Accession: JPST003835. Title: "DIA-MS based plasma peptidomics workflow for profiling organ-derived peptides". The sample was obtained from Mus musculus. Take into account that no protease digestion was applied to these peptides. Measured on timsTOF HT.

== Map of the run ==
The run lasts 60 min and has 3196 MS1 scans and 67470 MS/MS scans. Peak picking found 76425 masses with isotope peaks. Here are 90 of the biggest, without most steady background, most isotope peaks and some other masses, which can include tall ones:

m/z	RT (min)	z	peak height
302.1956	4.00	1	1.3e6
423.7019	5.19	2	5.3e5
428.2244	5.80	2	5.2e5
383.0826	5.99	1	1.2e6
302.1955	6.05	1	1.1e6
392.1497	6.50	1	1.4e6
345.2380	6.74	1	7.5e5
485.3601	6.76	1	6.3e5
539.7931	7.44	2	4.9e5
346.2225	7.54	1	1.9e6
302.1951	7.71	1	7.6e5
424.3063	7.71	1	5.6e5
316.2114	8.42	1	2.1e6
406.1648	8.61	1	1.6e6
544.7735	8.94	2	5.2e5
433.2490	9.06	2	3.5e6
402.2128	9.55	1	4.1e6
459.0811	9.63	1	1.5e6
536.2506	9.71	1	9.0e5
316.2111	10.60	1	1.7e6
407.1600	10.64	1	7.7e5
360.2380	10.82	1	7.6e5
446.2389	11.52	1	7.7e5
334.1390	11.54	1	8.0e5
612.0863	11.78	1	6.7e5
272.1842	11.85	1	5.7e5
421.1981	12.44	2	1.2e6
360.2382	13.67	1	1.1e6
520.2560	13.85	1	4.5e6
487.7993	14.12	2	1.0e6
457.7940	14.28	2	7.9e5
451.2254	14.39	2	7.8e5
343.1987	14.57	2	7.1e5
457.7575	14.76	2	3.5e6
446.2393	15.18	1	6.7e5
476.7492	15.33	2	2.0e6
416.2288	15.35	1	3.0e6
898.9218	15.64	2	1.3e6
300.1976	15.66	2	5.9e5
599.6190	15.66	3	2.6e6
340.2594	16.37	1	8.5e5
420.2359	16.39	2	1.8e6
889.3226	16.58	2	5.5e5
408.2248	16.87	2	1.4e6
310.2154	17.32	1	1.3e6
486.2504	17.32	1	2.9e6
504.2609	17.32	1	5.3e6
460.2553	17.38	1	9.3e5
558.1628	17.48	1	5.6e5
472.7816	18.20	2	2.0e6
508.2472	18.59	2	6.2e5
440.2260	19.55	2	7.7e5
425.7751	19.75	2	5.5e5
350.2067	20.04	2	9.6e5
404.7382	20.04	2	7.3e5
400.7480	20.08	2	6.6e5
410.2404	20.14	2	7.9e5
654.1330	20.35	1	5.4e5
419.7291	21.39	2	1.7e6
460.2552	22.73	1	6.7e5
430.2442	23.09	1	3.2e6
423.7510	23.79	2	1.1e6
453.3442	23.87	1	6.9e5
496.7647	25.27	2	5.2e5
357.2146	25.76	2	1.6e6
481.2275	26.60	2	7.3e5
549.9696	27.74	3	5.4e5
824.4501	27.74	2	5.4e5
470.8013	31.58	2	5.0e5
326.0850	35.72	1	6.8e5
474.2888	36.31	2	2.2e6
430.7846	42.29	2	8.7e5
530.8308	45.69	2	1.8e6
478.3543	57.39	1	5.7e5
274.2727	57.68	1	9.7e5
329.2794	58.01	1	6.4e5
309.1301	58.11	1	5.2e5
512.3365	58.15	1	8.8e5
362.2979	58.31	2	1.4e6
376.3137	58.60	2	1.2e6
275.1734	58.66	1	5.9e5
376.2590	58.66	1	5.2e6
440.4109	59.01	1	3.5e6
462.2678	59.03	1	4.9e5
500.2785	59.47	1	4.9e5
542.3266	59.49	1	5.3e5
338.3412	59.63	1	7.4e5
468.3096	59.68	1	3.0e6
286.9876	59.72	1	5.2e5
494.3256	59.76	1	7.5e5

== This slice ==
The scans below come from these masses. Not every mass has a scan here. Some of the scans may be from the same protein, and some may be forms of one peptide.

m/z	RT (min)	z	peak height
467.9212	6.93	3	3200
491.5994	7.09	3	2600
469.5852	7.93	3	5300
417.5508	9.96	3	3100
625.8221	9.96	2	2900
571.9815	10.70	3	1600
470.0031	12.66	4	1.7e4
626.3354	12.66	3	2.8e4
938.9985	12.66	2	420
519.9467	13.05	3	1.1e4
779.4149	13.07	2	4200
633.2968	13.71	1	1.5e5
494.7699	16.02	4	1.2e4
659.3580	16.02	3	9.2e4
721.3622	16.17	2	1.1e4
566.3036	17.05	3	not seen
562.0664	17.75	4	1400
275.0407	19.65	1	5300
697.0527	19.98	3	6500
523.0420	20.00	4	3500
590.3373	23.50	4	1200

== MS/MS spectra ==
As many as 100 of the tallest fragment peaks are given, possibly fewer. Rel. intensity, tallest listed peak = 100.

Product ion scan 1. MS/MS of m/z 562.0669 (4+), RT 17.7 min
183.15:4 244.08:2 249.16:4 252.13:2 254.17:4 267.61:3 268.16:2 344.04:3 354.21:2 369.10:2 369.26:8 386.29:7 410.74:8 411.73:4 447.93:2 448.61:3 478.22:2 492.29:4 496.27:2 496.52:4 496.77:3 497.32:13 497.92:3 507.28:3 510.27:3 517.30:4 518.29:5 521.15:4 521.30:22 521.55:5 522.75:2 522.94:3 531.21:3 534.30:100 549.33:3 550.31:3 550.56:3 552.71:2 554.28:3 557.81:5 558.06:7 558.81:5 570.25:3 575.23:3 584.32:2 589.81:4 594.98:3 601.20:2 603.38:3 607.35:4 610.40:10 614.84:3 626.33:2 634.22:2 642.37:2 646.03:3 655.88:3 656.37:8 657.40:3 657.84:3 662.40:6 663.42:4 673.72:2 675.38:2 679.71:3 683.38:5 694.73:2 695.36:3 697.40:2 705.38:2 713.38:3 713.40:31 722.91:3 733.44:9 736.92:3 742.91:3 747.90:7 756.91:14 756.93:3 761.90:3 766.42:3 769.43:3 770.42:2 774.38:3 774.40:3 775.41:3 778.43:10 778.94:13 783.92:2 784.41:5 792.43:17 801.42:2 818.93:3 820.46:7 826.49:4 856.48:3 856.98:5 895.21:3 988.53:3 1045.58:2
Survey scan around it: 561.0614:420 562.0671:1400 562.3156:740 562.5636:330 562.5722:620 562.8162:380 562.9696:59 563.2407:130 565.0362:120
Interpretation: RLVQLAGTRESVDSAKPRVY, probability 90%
Protein: Vasopressin-neurophysin 2-copeptin (Avp, P35455)
Interpreted peaks:
- 534.30: y4
- 713.40: b13^2
- 792.43: b15^2
- 756.91: b14^2
- 497.32: b4
- 610.40: b5
- 733.44: y6
- 410.74: y7^2
- 369.26: b3
- 747.90: b14-H2O^2
- 820.46: y7
- 558.06: parent-NH3^4 isotope
- 662.40: y5
- 856.98: b16^2 isotope
- 557.81: parent-NH3^4
- 249.16: b4^2
- 663.42: b6-H2O
- 774.40: y14-NH3^2
- 988.53: y18^2
- 695.36: y12-NH3^2
- 856.48: b16^2
- 655.88: b12^2
- 626.33: y17^3
- 783.92: b15-NH3^2

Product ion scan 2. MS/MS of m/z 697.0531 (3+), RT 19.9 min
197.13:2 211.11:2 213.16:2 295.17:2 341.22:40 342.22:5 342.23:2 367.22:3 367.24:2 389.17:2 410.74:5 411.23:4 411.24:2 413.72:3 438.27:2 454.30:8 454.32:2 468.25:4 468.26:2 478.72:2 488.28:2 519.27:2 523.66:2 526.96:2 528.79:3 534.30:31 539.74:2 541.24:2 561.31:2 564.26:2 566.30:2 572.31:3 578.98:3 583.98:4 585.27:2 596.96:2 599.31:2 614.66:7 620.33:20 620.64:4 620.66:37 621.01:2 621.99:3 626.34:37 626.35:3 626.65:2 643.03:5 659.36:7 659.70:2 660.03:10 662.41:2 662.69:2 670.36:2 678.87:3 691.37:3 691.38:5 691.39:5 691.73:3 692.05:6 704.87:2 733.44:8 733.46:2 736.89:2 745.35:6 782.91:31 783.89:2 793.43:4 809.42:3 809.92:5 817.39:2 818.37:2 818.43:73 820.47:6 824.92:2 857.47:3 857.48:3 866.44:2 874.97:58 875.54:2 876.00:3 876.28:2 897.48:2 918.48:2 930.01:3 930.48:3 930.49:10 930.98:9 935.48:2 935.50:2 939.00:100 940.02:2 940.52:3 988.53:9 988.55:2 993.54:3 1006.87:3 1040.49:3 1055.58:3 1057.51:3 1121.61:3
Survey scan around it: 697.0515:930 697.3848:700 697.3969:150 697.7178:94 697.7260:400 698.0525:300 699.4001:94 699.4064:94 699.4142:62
Against scan 1, this peptide measures about 156.10 Da lighter. Shared peaks include scan 1's y4, y5, y6, y7, y7^2 and y18^2. Shifted by that mass, divided by the ion's charge: that scan's b3 to 213.16 (b2 here), b4 to 341.22 (b3 here), b5 to 454.30 (b4 here), b14^2 to 678.87 (b13^2 here).
Interpretation: LVQLAGTRESVDSAKPRVY, probability 99%
Protein: Vasopressin-neurophysin 2-copeptin (Avp, P35455)
Interpreted peaks:
- 939.00: y17^2
- 818.43: y15^2
- 874.97: y16^2
- 341.22: b3
- 626.34: b12-H2O^2
- 534.30: y4
- 782.91: y14^2
- 988.53: y18^2
- 733.44: y6
- 454.30: b4
- 659.36: y18^3
- 820.47: y7
- 809.92: y15-NH3^2
- 410.74: y7^2
- 691.38: parent-NH3^3
- 468.25: y8^2
- 367.22: y6^2
- 930.48: y17-NH3^2
- 809.42: y15-H2O^2
- 678.87: b13^2
- 930.01: y17-H2O^2
- 1121.61: y10
- 1055.58: b10
- 866.44: y16-NH3^2
- 918.48: y8-NH3
- 213.16: b2
- 662.41: y5
- 935.50: y8
- 561.31: y10^2

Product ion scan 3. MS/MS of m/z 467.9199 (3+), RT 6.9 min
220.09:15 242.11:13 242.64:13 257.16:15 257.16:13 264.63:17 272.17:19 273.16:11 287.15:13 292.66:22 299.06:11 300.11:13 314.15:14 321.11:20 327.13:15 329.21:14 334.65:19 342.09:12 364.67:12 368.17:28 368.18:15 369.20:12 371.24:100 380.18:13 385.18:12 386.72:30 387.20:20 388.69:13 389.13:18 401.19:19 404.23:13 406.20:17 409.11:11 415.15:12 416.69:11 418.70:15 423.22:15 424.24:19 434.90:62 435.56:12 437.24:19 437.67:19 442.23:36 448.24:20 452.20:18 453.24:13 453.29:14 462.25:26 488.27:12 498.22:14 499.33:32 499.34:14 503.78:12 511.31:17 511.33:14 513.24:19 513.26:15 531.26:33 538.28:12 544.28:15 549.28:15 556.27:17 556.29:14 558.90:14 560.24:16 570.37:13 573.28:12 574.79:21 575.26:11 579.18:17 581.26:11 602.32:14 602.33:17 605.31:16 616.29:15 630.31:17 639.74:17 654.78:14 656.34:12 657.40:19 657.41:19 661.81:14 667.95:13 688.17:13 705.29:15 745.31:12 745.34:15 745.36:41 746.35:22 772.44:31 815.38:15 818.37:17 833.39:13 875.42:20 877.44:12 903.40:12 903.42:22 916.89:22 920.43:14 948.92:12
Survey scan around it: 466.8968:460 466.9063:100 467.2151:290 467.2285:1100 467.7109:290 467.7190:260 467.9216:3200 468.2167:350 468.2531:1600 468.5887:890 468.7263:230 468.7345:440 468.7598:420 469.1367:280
Interpretation: GTRESVDSAKPRV, probability 99%
Protein: Vasopressin-neurophysin 2-copeptin (Avp, P35455)
Interpreted peaks:
- 371.24: y3
- 531.26: b5
- 772.44: y7
- 386.72: y7^2
- 462.25: parent-NH3^3
- 903.42: b9
- 387.20: internal TRE
- 875.42: a9
- 657.40: y6
- 513.24: b5-H2O
- 556.27: b11-NH3^2
- 630.31: b6
- 745.34: b7
- 544.28: y10^2
- 329.21: y6^2
- 453.29: internal AKPR
- 499.34: y4
- 570.37: y5
- 257.16: y2-NH3
- 416.69: b8^2

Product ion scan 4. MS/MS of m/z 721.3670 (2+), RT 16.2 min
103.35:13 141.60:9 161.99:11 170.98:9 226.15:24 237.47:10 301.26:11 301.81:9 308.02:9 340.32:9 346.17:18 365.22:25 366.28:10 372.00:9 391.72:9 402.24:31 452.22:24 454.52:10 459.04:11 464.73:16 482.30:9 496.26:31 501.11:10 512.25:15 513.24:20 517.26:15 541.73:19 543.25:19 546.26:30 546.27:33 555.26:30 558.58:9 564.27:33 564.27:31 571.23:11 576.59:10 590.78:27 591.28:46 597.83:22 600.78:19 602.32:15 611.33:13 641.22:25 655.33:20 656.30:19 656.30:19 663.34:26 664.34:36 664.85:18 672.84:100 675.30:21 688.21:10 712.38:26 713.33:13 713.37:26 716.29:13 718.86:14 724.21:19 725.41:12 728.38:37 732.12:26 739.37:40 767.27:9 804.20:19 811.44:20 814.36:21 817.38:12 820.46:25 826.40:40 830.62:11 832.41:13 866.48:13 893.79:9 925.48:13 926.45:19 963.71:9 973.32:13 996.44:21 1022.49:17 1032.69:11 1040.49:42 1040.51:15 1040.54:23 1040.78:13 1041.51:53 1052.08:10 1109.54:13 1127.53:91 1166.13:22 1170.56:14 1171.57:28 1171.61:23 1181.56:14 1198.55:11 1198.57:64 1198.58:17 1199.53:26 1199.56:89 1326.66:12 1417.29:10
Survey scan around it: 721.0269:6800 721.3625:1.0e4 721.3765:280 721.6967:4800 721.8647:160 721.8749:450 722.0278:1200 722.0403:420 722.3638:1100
Interpretation: [-17.0265]-QLAGTRESVDSAKP, probability 99%
Protein: Vasopressin-neurophysin 2-copeptin (Avp, P35455)
Interpreted peaks:
- 1127.53: b11
- 1198.57: b12
- 591.28: b12-NH3^2
- 739.37: b7
- 826.40: b8
- 564.27: b11^2
- 402.24: y4
- 555.26: b11-H2O^2
- 590.78: b12-H2O^2
- 226.15: y2-H2O
- 655.33: b13-NH3^2
- 1022.49: b10-H2O
- 512.25: b10-NH3^2
- 517.26: y5
- 1040.51: b10
- 1181.56: b12-NH3
- 925.48: b9
- 832.41: y8
- 1109.54: b11-H2O
- 1326.66: b13

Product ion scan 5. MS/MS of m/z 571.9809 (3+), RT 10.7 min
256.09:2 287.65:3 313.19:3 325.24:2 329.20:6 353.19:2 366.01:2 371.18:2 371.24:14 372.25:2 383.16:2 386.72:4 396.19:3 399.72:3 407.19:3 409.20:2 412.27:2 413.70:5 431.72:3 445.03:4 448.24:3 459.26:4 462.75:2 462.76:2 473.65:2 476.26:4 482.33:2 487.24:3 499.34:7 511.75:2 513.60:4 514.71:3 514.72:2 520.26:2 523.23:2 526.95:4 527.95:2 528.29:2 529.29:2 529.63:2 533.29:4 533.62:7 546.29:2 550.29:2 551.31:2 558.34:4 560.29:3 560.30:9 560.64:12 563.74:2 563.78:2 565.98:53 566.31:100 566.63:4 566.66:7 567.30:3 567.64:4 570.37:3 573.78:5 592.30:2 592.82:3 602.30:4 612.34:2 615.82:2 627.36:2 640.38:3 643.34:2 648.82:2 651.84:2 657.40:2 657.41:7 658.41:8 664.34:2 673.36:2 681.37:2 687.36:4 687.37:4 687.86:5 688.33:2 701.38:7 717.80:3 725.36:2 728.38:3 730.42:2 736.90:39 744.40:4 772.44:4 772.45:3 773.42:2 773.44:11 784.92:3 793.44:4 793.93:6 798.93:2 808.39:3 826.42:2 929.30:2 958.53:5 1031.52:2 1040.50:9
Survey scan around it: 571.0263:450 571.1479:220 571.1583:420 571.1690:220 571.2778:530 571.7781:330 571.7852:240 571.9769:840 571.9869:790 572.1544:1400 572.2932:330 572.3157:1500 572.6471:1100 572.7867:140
Compared with scan 3, this peptide measures about 312.18 Da heavier. The peaks in common include that scan's y3, y4, y5, y6, y6^2, y7 and y7^2.
Interpretation: QLAGTRESVDSAKPRV, probability 99%
Protein: Vasopressin-neurophysin 2-copeptin (Avp, P35455)
Interpreted peaks:
- 566.31: parent-NH3^3
- 565.98: parent-H2O^3
- 736.90: y14^2
- 371.24: y3
- 1040.50: b10-NH3
- 499.34: y4
- 701.38: y13^2
- 657.41: y6
- 329.20: y6^2
- 958.53: y9
- 413.70: b8-NH3^2
- 772.44: y7
- 793.44: y15^2
- 386.72: y7^2
- 728.38: y14-NH3^2
- 640.38: y6-NH3
- 784.92: y15-NH3^2
- 570.37: y5
- 313.19: b3
- 529.63: y15^3 isotope
- 563.78: b11-H2O^2
- 520.26: b10-H2O^2
- 529.29: y15^3
- 664.34: y12-NH3^2
- 353.19: b4-NH3
- 627.36: b6
- 826.42: b8-NH3
- 462.75: b9-H2O^2
- 798.93: b15^2

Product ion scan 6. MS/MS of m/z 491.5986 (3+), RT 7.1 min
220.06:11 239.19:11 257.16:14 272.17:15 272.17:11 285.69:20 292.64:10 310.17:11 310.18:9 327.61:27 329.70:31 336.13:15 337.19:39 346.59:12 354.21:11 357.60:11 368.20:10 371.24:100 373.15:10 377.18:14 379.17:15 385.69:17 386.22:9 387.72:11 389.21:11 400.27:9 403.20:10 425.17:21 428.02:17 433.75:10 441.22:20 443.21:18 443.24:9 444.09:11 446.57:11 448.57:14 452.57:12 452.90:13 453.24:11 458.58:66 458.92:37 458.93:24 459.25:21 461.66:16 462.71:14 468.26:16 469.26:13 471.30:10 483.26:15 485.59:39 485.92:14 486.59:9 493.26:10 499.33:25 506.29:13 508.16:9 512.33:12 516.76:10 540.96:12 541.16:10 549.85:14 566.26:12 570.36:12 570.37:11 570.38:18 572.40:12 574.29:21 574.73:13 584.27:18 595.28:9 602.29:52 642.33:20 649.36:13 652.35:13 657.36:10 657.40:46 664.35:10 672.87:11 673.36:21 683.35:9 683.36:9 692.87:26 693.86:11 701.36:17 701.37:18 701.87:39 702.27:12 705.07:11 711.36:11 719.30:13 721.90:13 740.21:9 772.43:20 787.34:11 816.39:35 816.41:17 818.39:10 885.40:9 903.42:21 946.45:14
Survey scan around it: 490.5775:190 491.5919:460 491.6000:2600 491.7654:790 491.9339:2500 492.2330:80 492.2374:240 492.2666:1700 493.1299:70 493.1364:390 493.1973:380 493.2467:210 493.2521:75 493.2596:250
Against scan 3, the neutral mass is about 71.04 Da heavier. The peaks in common include scan 3's y3, y4, y5, y6 and y7. Shifted by that mass: that scan's b5 to 602.29 (b6 here), b6 to 701.36 (b7 here), b7 to 816.39 (b8 here).
Interpretation: AGTRESVDSAKPRV, probability 99%
Protein: Vasopressin-neurophysin 2-copeptin (Avp, P35455)
Interpreted peaks:
- 371.24: y3
- 602.29: b6
- 657.40: y6
- 485.59: parent-H2O^3
- 816.39: b8
- 692.87: y13-NH3^2
- 499.33: y4
- 574.29: a6
- 673.36: a7
- 903.42: b9
- 772.43: y7
- 285.69: y5^2
- 443.21: b9-H2O^2
- 584.27: b6-H2O
- 701.37: y13^2
- 701.36: b7
- 257.16: y2-NH3
- 485.92: parent-NH3^3
- 354.21: y3-NH3
- 570.37: y5
- 672.87: y12^2
- 368.20: b4-H2O
- 664.35: y12-NH3^2
- 292.64: b6-H2O^2
- 386.22: b4
- 885.40: b9-H2O
- 683.35: b7-H2O

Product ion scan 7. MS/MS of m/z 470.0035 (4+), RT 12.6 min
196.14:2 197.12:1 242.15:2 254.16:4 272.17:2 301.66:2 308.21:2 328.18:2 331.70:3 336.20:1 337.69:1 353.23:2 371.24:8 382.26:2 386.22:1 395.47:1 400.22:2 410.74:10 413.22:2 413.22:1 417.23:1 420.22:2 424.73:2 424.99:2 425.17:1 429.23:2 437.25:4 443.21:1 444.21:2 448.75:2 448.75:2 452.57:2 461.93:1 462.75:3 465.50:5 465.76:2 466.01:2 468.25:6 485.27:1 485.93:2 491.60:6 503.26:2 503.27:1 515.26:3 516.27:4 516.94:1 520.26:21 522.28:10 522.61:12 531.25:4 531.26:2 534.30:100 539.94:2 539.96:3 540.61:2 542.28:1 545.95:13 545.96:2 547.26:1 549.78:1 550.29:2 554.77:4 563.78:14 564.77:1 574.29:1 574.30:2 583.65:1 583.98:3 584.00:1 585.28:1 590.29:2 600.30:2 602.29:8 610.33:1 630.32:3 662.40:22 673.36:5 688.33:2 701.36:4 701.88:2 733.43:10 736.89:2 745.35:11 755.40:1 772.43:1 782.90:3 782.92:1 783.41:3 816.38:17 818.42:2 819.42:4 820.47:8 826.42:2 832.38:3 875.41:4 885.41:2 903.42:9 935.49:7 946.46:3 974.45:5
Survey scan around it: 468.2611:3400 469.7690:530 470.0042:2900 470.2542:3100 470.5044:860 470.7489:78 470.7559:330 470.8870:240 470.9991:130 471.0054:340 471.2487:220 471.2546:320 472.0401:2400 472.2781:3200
Relative to scan 5, this peptide measures about 163.06 Da heavier. Moved by the same mass, divided by the ion's charge: scan 5's y3 to 534.30 (y4 here), y4 to 662.40 (y5 here), y5 to 733.43 (y6 here), y6 to 820.47 (y7 here), y6^2 to 410.74 (y7^2 here).
Interpretation: QLAGTRESVDSAKPRVY, probability 99%
Protein: Vasopressin-neurophysin 2-copeptin (Avp, P35455)
Interpreted peaks:
- 534.30: y4
- 662.40: y5
- 520.26: b10-H2O^2
- 563.78: b11-H2O^2
- 545.95: y15^3
- 522.61: y14^3 isotope
- 410.74: y7^2
- 522.28: y14^3
- 733.43: y6
- 820.47: y7
- 935.49: y8
- 468.25: y8^2
- 465.50: parent-H2O^4
- 437.25: y3
- 783.41: y14^2 isotope
- 331.70: y5^2
- 782.90: y14^2
- 462.75: b9-H2O^2
- 826.42: b8-NH3
- 413.22: b8-H2O^2
- 818.42: y15^2
- 353.23: internal PRV
- 382.26: internal KPR
- 242.15: b2
- 420.22: y3-NH3
- 610.33: b6-NH3
- 386.22: internal AGTR
- 583.65: y16^3
- 503.27: y13^3

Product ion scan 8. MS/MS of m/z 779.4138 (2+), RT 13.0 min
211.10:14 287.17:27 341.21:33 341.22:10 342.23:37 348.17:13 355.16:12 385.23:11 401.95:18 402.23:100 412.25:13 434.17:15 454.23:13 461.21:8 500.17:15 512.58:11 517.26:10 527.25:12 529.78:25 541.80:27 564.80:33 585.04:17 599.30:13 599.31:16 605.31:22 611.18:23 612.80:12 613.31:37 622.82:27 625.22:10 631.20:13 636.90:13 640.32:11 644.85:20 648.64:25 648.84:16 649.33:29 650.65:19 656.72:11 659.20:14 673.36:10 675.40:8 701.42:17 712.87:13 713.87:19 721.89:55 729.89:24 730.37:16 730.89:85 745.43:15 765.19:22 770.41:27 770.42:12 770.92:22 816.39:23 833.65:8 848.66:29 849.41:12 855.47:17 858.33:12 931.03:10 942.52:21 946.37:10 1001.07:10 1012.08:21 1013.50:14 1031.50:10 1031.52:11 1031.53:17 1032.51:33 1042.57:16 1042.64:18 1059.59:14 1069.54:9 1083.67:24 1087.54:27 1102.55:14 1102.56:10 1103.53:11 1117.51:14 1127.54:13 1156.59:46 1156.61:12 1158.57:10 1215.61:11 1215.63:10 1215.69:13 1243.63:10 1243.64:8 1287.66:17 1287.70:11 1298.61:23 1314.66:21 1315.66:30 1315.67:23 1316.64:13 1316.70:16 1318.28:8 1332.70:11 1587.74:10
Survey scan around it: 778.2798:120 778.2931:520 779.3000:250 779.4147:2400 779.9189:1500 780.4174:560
Relative to scan 4, this peptide measures about 116.09 Da heavier. Recurring here: that scan's y4 and y5. Moved by the same mass: that scan's b7 to 855.47 (b8 here), b10 to 1156.59 (b11 here), b11 to 1243.63 (b12 here), b12 to 1314.66 (b13 here).
Interpretation: VQLAGTRESVDSAKP, probability 99%
Protein: Vasopressin-neurophysin 2-copeptin (Avp, P35455)
Interpreted peaks:
- 402.23: y4
- 721.89: b14^2
- 1156.59: b11
- 613.31: b12-H2O^2
- 1315.66: b13 isotope
- 649.33: b13-NH3^2
- 287.17: internal SAK
- 770.41: parent-H2O^2
- 729.89: y14^2
- 1315.67: b13 isotope
- 1314.66: b13
- 855.47: b8
- 648.84: b13-H2O^2
- 599.30: y6-NH3
- 412.25: b4
- 712.87: b14-H2O^2
- 341.22: b3
- 1215.63: a12
- 1243.63: b12
- 517.26: y5

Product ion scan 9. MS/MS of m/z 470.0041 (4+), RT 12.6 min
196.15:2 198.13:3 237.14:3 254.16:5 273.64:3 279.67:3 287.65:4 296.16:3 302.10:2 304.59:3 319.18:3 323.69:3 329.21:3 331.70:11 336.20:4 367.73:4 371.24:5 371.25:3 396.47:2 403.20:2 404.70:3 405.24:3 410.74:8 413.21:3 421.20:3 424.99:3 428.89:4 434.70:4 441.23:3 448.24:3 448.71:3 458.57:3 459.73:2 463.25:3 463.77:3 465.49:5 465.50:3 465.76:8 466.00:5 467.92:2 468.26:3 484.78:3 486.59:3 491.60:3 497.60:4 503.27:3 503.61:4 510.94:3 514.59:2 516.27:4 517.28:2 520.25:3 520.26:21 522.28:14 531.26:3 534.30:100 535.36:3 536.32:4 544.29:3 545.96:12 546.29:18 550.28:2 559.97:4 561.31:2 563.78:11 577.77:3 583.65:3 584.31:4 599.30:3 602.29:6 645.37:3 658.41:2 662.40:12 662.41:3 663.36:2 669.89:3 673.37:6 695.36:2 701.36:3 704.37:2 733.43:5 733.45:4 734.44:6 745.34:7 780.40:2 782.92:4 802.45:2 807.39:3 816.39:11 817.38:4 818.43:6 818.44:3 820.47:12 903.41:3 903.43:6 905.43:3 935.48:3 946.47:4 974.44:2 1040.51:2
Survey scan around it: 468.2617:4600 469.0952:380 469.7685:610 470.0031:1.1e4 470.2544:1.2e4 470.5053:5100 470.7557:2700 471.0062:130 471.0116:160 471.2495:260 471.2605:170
The same precursor as scan 7 and at about the same time. Shared peaks include scan 7's y8, y8^2, y13^3, y14^2, y14^3, y15^2, y15^3 and y16^3.
Interpretation: QLAGTRESVDSAKPRVY, probability 99%
Protein: Vasopressin-neurophysin 2-copeptin (Avp, P35455)
Interpreted peaks:
- 534.30: y4
- 520.26: b10-H2O^2
- 546.29: y15^3 isotope
- 522.28: y14^3
- 662.40: y5
- 545.96: y15^3
- 820.47: y7
- 331.70: y5^2
- 563.78: b11-H2O^2
- 410.74: y7^2
- 818.43: y15^2
- 733.43: y6
- 782.92: y14^2
- 413.21: b8-H2O^2
- 599.30: b12-H2O^2
- 645.37: y5-NH3
- 296.16: b3-NH3
- 503.27: y13^3
- 465.50: parent-H2O^4
- 468.26: y8^2
- 935.48: y8
- 583.65: y16^3
- 561.31: y10^2
- 663.36: b13-H2O^2
- 1040.51: b10-NH3
- 802.45: y7-H2O
- 459.73: y8-NH3^2
- 517.28: y4-NH3
- 695.36: y12-NH3^2

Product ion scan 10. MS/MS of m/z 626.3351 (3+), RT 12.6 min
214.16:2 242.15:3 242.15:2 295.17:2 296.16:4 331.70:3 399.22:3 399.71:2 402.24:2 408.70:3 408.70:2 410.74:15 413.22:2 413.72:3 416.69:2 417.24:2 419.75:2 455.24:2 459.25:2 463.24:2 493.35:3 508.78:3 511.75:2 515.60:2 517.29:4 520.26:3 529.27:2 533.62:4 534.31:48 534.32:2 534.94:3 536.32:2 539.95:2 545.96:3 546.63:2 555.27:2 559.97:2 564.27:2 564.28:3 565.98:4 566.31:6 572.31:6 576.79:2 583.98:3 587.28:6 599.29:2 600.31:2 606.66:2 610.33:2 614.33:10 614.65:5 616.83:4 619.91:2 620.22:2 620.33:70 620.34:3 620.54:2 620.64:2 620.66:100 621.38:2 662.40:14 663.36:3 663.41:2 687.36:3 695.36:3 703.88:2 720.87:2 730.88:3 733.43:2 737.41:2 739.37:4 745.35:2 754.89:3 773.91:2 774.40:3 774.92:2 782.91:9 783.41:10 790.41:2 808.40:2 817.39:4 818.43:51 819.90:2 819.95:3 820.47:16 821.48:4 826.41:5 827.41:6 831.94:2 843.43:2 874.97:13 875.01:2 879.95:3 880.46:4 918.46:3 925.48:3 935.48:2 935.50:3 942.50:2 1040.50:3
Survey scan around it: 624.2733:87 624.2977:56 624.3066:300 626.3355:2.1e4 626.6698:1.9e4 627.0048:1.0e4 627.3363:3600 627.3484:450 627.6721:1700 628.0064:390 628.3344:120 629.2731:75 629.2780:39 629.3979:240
Same neutral mass as scan 7, in a different charge state and at about the same time. The peaks in common include scan 7's y5, y5^2, y6, y7, y7^2, y8, y14^2 and y15^2.
Interpretation: QLAGTRESVDSAKPRVY, probability 99%
Protein: Vasopressin-neurophysin 2-copeptin (Avp, P35455)
Interpreted peaks:
- 620.66: parent-NH3^3
- 620.33: parent-H2O^3
- 818.43: y15^2
- 534.31: y4
- 820.47: y7
- 410.74: y7^2
- 662.40: y5
- 874.97: y16^2
- 783.41: y14^2 isotope
- 782.91: y14^2
- 827.41: b8-NH3 isotope
- 826.41: b8-NH3
- 296.16: b3-NH3
- 739.37: b7-NH3
- 616.83: y11-H2O^2
- 517.29: y4-NH3
- 935.50: y8
- 925.48: b9-NH3
- 1040.50: b10-NH3
- 520.26: b10-H2O^2
- 774.40: y14-NH3^2
- 331.70: y5^2
- 918.46: y8-NH3
- 695.36: y12-NH3^2
- 508.78: y9-H2O^2
- 790.41: b15-NH3^2
- 459.25: y8-H2O^2
- 703.88: y12^2
- 529.27: b10^2
- 843.43: b8
- 599.29: b12-H2O^2
- 773.91: y14-H2O^2
- 295.17: b3-H2O
- 720.87: b14^2
- 242.15: b2
- 413.22: b8-H2O^2
- 610.33: b6-NH3
- 463.24: b9-NH3^2
- 942.50: b9
- 733.43: y6
- 564.27: b11-NH3^2

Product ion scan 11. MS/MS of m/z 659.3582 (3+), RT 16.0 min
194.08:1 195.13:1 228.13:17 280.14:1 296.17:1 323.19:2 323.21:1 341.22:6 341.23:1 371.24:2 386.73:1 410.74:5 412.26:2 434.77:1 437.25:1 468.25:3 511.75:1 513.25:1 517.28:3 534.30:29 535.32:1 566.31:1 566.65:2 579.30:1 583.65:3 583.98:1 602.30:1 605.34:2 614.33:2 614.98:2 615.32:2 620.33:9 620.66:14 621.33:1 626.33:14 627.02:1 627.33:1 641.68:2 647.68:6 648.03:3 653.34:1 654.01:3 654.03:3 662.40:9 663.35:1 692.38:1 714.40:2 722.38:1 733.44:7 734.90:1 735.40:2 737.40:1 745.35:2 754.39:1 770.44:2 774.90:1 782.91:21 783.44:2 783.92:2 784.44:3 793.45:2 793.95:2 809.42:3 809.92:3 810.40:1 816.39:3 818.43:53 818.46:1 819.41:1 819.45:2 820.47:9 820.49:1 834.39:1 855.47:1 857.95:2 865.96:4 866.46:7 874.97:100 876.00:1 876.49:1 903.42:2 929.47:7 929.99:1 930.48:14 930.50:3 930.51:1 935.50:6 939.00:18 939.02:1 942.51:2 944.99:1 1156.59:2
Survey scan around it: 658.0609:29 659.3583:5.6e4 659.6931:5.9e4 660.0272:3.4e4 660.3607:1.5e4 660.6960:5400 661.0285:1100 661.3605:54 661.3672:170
Relative to scan 9, the neutral mass is about 99.07 Da heavier. The peaks in common include that scan's y6, y7, y7^2, y8, y8^2, y14^2, y15^2 and y16^3.
Interpretation: VQLAGTRESVDSAKPRVY, probability 99%
Protein: Vasopressin-neurophysin 2-copeptin (Avp, P35455)
Interpreted peaks:
- 874.97: y16^2
- 818.43: y15^2
- 534.30: y4
- 782.91: y14^2
- 939.00: y17^2
- 228.13: b2
- 626.33: y17^3
- 930.48: y17-NH3^2
- 820.47: y7
- 662.40: y5
- 866.46: y16-NH3^2
- 733.44: y6
- 935.50: y8
- 341.22: b3
- 410.74: y7^2
- 865.96: y16-H2O^2
- 468.25: y8^2
- 809.92: y15-NH3^2
- 583.65: y16^3
- 517.28: y4-NH3
- 809.42: y15-H2O^2
- 942.51: b9
- 1156.59: b11
- 412.26: b4
- 323.19: y5-NH3^2
- 754.39: y13^2
- 323.21: b3-H2O
- 929.99: y17-H2O^2
- 855.47: b8
- 437.25: y3

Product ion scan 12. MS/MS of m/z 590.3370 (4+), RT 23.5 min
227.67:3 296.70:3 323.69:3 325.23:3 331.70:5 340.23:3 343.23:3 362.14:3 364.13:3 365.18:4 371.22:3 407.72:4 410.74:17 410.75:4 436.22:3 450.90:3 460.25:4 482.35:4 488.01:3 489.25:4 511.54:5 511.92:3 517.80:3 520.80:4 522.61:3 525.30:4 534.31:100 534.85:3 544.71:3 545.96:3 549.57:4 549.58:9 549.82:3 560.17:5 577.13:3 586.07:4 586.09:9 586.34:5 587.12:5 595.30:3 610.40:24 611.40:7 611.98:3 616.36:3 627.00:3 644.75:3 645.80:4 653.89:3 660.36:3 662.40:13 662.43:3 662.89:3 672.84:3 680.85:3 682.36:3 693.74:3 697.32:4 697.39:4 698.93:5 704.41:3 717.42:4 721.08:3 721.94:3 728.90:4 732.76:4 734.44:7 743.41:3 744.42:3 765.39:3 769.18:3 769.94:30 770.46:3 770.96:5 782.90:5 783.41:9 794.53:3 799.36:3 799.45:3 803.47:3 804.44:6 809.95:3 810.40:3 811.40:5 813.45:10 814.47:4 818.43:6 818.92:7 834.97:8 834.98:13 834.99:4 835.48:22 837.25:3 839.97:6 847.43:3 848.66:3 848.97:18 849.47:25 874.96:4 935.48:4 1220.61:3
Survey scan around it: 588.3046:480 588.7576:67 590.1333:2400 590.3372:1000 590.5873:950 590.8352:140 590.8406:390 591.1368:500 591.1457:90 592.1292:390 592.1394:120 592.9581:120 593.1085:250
Relative to scan 1, the neutral mass is about 113.08 Da heavier. Recurring here: that scan's y4, y5 and y7^2. Shifted by that mass, divided by the ion's charge: scan 1's b3 to 482.35 (b4 here), b4 to 610.40 (b5 here), b13^2 to 769.94 (b14^2 here), b14^2 to 813.45 (b15^2 here), b15^2 to 848.97 (b16^2 here).
Interpretation: LRLVQLAGTRESVDSAKPRVY, probability 99%
Protein: Vasopressin-neurophysin 2-copeptin (Avp, P35455)
Interpreted peaks:
- 534.31: y4
- 769.94: b14^2
- 849.47: b16^2 isotope
- 610.40: b5
- 848.97: b16^2
- 410.74: y7^2
- 662.40: y5
- 813.45: b15^2
- 818.43: y15^2
- 804.44: b15-H2O^2
- 839.97: b16-H2O^2
- 331.70: y5^2
- 782.90: y14^2
- 482.35: b4
- 935.48: y8
- 874.96: y16^2
- 586.07: parent-NH3^4
- 662.89: b12^2
- 653.89: b12-H2O^2
- 545.96: y15^3
- 794.53: b7
- 296.70: b5-H2O^2

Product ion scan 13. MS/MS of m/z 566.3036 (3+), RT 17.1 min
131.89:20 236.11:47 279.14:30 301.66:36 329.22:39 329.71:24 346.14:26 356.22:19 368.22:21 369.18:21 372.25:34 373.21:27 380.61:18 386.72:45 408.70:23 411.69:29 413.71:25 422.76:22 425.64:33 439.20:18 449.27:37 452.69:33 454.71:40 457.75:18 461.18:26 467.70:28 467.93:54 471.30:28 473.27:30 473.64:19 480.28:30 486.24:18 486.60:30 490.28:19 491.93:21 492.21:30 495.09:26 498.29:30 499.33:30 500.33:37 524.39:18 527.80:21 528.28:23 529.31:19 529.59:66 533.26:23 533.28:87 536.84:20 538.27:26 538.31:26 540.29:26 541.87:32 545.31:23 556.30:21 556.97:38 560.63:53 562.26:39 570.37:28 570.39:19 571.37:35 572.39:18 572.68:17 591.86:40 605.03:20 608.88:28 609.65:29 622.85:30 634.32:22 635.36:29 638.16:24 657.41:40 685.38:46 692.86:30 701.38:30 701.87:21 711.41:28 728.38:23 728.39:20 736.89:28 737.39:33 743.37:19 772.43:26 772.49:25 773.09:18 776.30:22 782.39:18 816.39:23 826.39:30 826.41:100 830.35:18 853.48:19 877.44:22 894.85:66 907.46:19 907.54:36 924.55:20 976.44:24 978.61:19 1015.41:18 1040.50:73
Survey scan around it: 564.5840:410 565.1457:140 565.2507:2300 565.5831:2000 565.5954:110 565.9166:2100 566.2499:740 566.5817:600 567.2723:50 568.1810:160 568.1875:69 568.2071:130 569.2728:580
Compared with scan 5, this peptide measures about 17.03 Da lighter. The peaks in common include scan 5's y4, y5, y6, y7, y7^2, y13^2 and y14^2.
Interpretation: [-17.0265]-QLAGTRESVDSAKPRV, probability 90%
Protein: Vasopressin-neurophysin 2-copeptin (Avp, P35455)
Interpreted peaks:
- 826.41: b8
- 1040.50: b10
- 560.63: parent-NH3^3
- 386.72: y7^2
- 657.41: y6
- 737.39: y14^2 isotope
- 279.14: b3-NH3
- 499.33: y4
- 692.86: y13-NH3^2
- 701.38: y13^2
- 570.37: y5
- 736.89: y14^2
- 772.43: y7
- 413.71: b8^2
- 728.38: y14-NH3^2
- 907.46: b9-H2O
- 853.48: y8-H2O

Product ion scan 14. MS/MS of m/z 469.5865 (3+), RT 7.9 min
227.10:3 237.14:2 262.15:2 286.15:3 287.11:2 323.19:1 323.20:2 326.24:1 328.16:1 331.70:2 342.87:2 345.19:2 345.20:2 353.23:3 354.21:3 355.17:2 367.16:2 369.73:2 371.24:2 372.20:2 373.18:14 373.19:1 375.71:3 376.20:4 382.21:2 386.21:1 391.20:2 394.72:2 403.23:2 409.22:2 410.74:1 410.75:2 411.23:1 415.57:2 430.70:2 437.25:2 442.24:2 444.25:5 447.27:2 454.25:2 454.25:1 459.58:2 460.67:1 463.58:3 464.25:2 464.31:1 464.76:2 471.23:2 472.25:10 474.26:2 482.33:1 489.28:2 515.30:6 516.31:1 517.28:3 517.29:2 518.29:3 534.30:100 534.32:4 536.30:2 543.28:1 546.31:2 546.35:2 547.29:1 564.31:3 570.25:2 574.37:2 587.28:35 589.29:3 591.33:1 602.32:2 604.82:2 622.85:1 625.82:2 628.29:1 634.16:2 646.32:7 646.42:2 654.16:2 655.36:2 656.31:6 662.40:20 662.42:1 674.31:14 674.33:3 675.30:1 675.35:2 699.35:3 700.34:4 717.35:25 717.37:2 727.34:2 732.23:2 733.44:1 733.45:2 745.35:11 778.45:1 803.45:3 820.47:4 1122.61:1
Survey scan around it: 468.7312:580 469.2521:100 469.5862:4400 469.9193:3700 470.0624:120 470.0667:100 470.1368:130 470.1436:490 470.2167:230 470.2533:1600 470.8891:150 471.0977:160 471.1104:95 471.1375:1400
Relative to scan 10, the neutral mass is about 470.25 Da lighter. The peaks in common include scan 10's y4, y5, y5^2, y6, y7 and y7^2. Moved by the same mass: scan 10's b8 to 373.18 (b3 here), b9 to 472.25 (b4 here).
Interpretation: RESVDSAKPRVY, probability 99%
Protein: Vasopressin-neurophysin 2-copeptin (Avp, P35455)
Interpreted peaks:
- 534.30: y4
- 587.28: b5
- 717.35: a7
- 662.40: y5
- 373.18: b3
- 674.31: b6
- 745.35: b7
- 472.25: b4
- 646.32: a6
- 444.25: a4
- 820.47: y7
- 517.28: y4-NH3
- 463.58: parent-H2O^3
- 353.23: internal PRV
- 286.15: b2
- 345.19: a3
- 331.70: y5^2
- 355.17: b3-H2O
- 604.82: b11-NH3^2
- 570.25: b5-NH3
- 625.82: y11^2
- 437.25: y3
- 454.25: b4-H2O
- 727.34: b7-H2O
- 733.44: y6
- 323.19: y5-NH3^2
- 410.74: y7^2

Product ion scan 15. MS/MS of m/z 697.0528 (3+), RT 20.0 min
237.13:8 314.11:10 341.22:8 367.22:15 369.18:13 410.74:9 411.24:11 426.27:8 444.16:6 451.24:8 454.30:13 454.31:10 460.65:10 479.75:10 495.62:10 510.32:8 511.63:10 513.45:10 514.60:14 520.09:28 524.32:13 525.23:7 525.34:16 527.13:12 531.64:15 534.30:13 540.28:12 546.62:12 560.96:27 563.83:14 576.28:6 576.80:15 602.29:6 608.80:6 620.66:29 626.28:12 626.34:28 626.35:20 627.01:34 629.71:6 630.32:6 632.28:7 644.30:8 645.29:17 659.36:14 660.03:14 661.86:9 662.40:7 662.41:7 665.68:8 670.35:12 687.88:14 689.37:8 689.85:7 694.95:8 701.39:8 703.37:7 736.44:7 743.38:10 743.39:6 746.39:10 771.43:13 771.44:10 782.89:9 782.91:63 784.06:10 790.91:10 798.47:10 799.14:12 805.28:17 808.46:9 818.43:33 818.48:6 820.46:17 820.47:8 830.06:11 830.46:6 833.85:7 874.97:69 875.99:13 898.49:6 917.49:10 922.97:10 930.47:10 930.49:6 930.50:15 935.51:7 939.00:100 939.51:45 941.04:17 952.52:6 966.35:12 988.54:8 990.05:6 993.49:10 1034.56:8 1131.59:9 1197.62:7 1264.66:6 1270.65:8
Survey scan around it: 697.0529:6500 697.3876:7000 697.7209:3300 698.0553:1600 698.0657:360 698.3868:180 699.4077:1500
Same precursor as scan 2 and at about the same time. The peaks in common include scan 2's y7, y7^2, y8, y14^2, y15^2, y16^2, y17^2 and y18^2.
Interpretation: LVQLAGTRESVDSAKPRVY, probability 99%
Protein: Vasopressin-neurophysin 2-copeptin (Avp, P35455)
Interpreted peaks:
- 939.00: y17^2
- 874.97: y16^2
- 782.91: y14^2
- 818.43: y15^2
- 626.34: b12-H2O^2
- 820.46: y7
- 525.34: b5
- 367.22: y6^2
- 534.30: y4
- 454.30: b4
- 670.35: b13-NH3^2
- 917.49: y8-H2O
- 410.74: y7^2
- 1034.56: y9
- 341.22: b3
- 988.54: y18^2
- 662.40: y5
- 935.51: y8
- 930.49: y17-NH3^2

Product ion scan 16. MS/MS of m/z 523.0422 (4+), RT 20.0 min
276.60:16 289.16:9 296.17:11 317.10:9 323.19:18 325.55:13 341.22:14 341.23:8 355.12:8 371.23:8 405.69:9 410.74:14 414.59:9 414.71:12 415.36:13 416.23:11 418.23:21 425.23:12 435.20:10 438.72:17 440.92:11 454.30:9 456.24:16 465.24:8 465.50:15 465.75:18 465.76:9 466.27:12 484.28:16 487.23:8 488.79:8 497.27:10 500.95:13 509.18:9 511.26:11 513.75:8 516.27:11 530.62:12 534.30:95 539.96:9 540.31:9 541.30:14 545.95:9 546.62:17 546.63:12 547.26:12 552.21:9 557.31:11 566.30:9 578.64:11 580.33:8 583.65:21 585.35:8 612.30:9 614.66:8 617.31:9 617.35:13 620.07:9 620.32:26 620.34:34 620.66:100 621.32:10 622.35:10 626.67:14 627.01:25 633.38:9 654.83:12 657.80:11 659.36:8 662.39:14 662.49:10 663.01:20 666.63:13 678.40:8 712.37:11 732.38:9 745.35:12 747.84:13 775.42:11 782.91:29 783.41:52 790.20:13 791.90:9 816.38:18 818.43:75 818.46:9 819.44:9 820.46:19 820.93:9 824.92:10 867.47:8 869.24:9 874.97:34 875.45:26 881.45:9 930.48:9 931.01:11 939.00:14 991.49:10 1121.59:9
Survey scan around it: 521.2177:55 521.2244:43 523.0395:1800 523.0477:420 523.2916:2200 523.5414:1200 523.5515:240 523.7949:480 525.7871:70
Same neutral mass as scan 2, at another charge and at about the same time. The peaks in common include that scan's y7, y7^2, y10, y14^2, y15^2, y16^2, y17^2 and y18^3.
Interpretation: LVQLAGTRESVDSAKPRVY, probability 99%
Protein: Vasopressin-neurophysin 2-copeptin (Avp, P35455)
Interpreted peaks:
- 534.30: y4
- 818.43: y15^2
- 783.41: y14^2 isotope
- 874.97: y16^2
- 782.91: y14^2
- 583.65: y16^3
- 820.46: y7
- 323.19: y5-NH3^2
- 662.39: y5
- 939.00: y17^2
- 341.22: b3
- 410.74: y7^2
- 617.31: y11-NH3^2
- 930.48: y17-NH3^2
- 1121.59: y10
- 454.30: b4
- 545.95: y15^3
- 659.36: y18^3

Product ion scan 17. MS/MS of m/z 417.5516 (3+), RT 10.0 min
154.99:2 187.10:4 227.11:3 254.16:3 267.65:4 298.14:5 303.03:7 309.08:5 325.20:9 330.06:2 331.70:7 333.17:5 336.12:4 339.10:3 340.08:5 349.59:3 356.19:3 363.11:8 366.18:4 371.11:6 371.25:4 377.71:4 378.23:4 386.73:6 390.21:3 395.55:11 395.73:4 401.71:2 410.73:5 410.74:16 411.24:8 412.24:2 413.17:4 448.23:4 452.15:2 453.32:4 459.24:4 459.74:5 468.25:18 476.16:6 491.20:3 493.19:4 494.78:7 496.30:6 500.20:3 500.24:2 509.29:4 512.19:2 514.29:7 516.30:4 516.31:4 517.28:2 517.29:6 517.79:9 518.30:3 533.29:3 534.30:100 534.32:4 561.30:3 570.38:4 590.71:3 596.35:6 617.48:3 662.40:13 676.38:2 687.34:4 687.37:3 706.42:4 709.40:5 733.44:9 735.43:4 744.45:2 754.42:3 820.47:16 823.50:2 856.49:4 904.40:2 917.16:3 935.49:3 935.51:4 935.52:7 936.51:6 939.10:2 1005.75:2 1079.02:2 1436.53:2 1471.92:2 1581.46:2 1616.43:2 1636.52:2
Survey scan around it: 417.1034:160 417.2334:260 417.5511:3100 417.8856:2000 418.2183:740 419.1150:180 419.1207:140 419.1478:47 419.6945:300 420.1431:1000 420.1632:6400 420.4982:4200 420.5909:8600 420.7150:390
Against scan 14, the neutral mass is about 156.10 Da lighter. Shared peaks include scan 14's y4, y5, y5^2, y6 and y7.
Interpretation: ESVDSAKPRVY, probability 99%
Protein: Vasopressin-neurophysin 2-copeptin (Avp, P35455)
Interpreted peaks:
- 534.30: y4
- 468.25: y8^2
- 820.47: y7
- 662.40: y5
- 733.44: y6
- 517.79: y9^2
- 331.70: y5^2
- 298.14: b3-H2O
- 459.74: y8-H2O^2 isotope
- 459.24: y8-H2O^2
- 267.65: y4^2
- 413.17: b4-H2O
- 516.30: y4-H2O
- 500.20: b5-H2O
- 561.30: y10^2
- 517.28: y4-NH3

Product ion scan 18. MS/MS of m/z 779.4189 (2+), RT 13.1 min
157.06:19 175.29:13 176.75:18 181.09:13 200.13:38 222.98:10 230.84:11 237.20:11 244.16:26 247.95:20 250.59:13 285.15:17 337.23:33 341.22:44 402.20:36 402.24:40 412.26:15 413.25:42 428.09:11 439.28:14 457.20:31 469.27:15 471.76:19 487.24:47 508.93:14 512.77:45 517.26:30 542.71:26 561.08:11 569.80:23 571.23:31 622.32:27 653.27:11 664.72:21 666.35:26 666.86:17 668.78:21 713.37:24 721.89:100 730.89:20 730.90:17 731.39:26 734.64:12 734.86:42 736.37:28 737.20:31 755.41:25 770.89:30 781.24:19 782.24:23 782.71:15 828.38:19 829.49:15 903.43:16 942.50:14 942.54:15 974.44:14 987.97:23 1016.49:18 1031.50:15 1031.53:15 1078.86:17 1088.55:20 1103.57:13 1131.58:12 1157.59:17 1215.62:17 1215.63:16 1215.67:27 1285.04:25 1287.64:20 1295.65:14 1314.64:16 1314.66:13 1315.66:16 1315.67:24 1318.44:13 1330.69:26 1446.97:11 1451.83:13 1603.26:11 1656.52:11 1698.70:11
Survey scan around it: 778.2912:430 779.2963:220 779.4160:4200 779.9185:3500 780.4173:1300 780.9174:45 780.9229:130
Same precursor as scan 8 and at about the same time. Recurring here: that scan's b3, b4, b13, b14^2, y4 and y5.
Interpretation: VQLAGTRESVDSAKP, probability 99%
Protein: Vasopressin-neurophysin 2-copeptin (Avp, P35455)
Interpreted peaks:
- 721.89: b14^2
- 512.77: b10-NH3^2
- 341.22: b3
- 402.24: y4
- 402.20: internal DSAK
- 517.26: y5
- 622.32: b12^2
- 244.16: y2
- 1330.69: y13
- 713.37: b14-NH3^2
- 569.80: b11-H2O^2
- 471.76: b9^2
- 1315.66: b13 isotope
- 412.26: b4
- 469.27: b5
- 942.50: b9
- 1314.66: b13

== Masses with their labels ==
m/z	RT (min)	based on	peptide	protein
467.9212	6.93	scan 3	GTRESVDSAKPRV	Avp
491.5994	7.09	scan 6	AGTRESVDSAKPRV	Avp
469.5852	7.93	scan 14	RESVDSAKPRVY	Avp
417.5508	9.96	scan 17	ESVDSAKPRVY	Avp
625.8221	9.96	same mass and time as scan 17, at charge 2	ESVDSAKPRVY	Avp
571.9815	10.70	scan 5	QLAGTRESVDSAKPRV	Avp
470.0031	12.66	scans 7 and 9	QLAGTRESVDSAKPRVY	Avp
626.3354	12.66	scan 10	QLAGTRESVDSAKPRVY	Avp
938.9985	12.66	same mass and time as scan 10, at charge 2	QLAGTRESVDSAKPRVY	Avp
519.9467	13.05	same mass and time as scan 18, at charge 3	VQLAGTRESVDSAKP	Avp
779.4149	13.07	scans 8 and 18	VQLAGTRESVDSAKP	Avp
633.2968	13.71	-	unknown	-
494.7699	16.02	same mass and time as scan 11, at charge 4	VQLAGTRESVDSAKPRVY	Avp
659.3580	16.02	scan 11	VQLAGTRESVDSAKPRVY	Avp
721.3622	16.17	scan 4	[-17.0265]-QLAGTRESVDSAKP	Avp
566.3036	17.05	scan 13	[-17.0265]-QLAGTRESVDSAKPRV	Avp
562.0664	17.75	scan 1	RLVQLAGTRESVDSAKPRVY	Avp
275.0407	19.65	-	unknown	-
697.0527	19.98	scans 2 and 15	LVQLAGTRESVDSAKPRVY	Avp
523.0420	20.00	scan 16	LVQLAGTRESVDSAKPRVY	Avp
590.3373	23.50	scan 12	LRLVQLAGTRESVDSAKPRVY	Avp

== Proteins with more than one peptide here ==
- Scans 1, 2, 3, 4, 5, 6, 7, 8, 9, 10, 11, 12, 13, 14, 15, 16, 17 and 18: 12 peptides of Vasopressin-neurophysin 2-copeptin (Avp, P35455). These scans cover residues 148-168 of its 168 residues.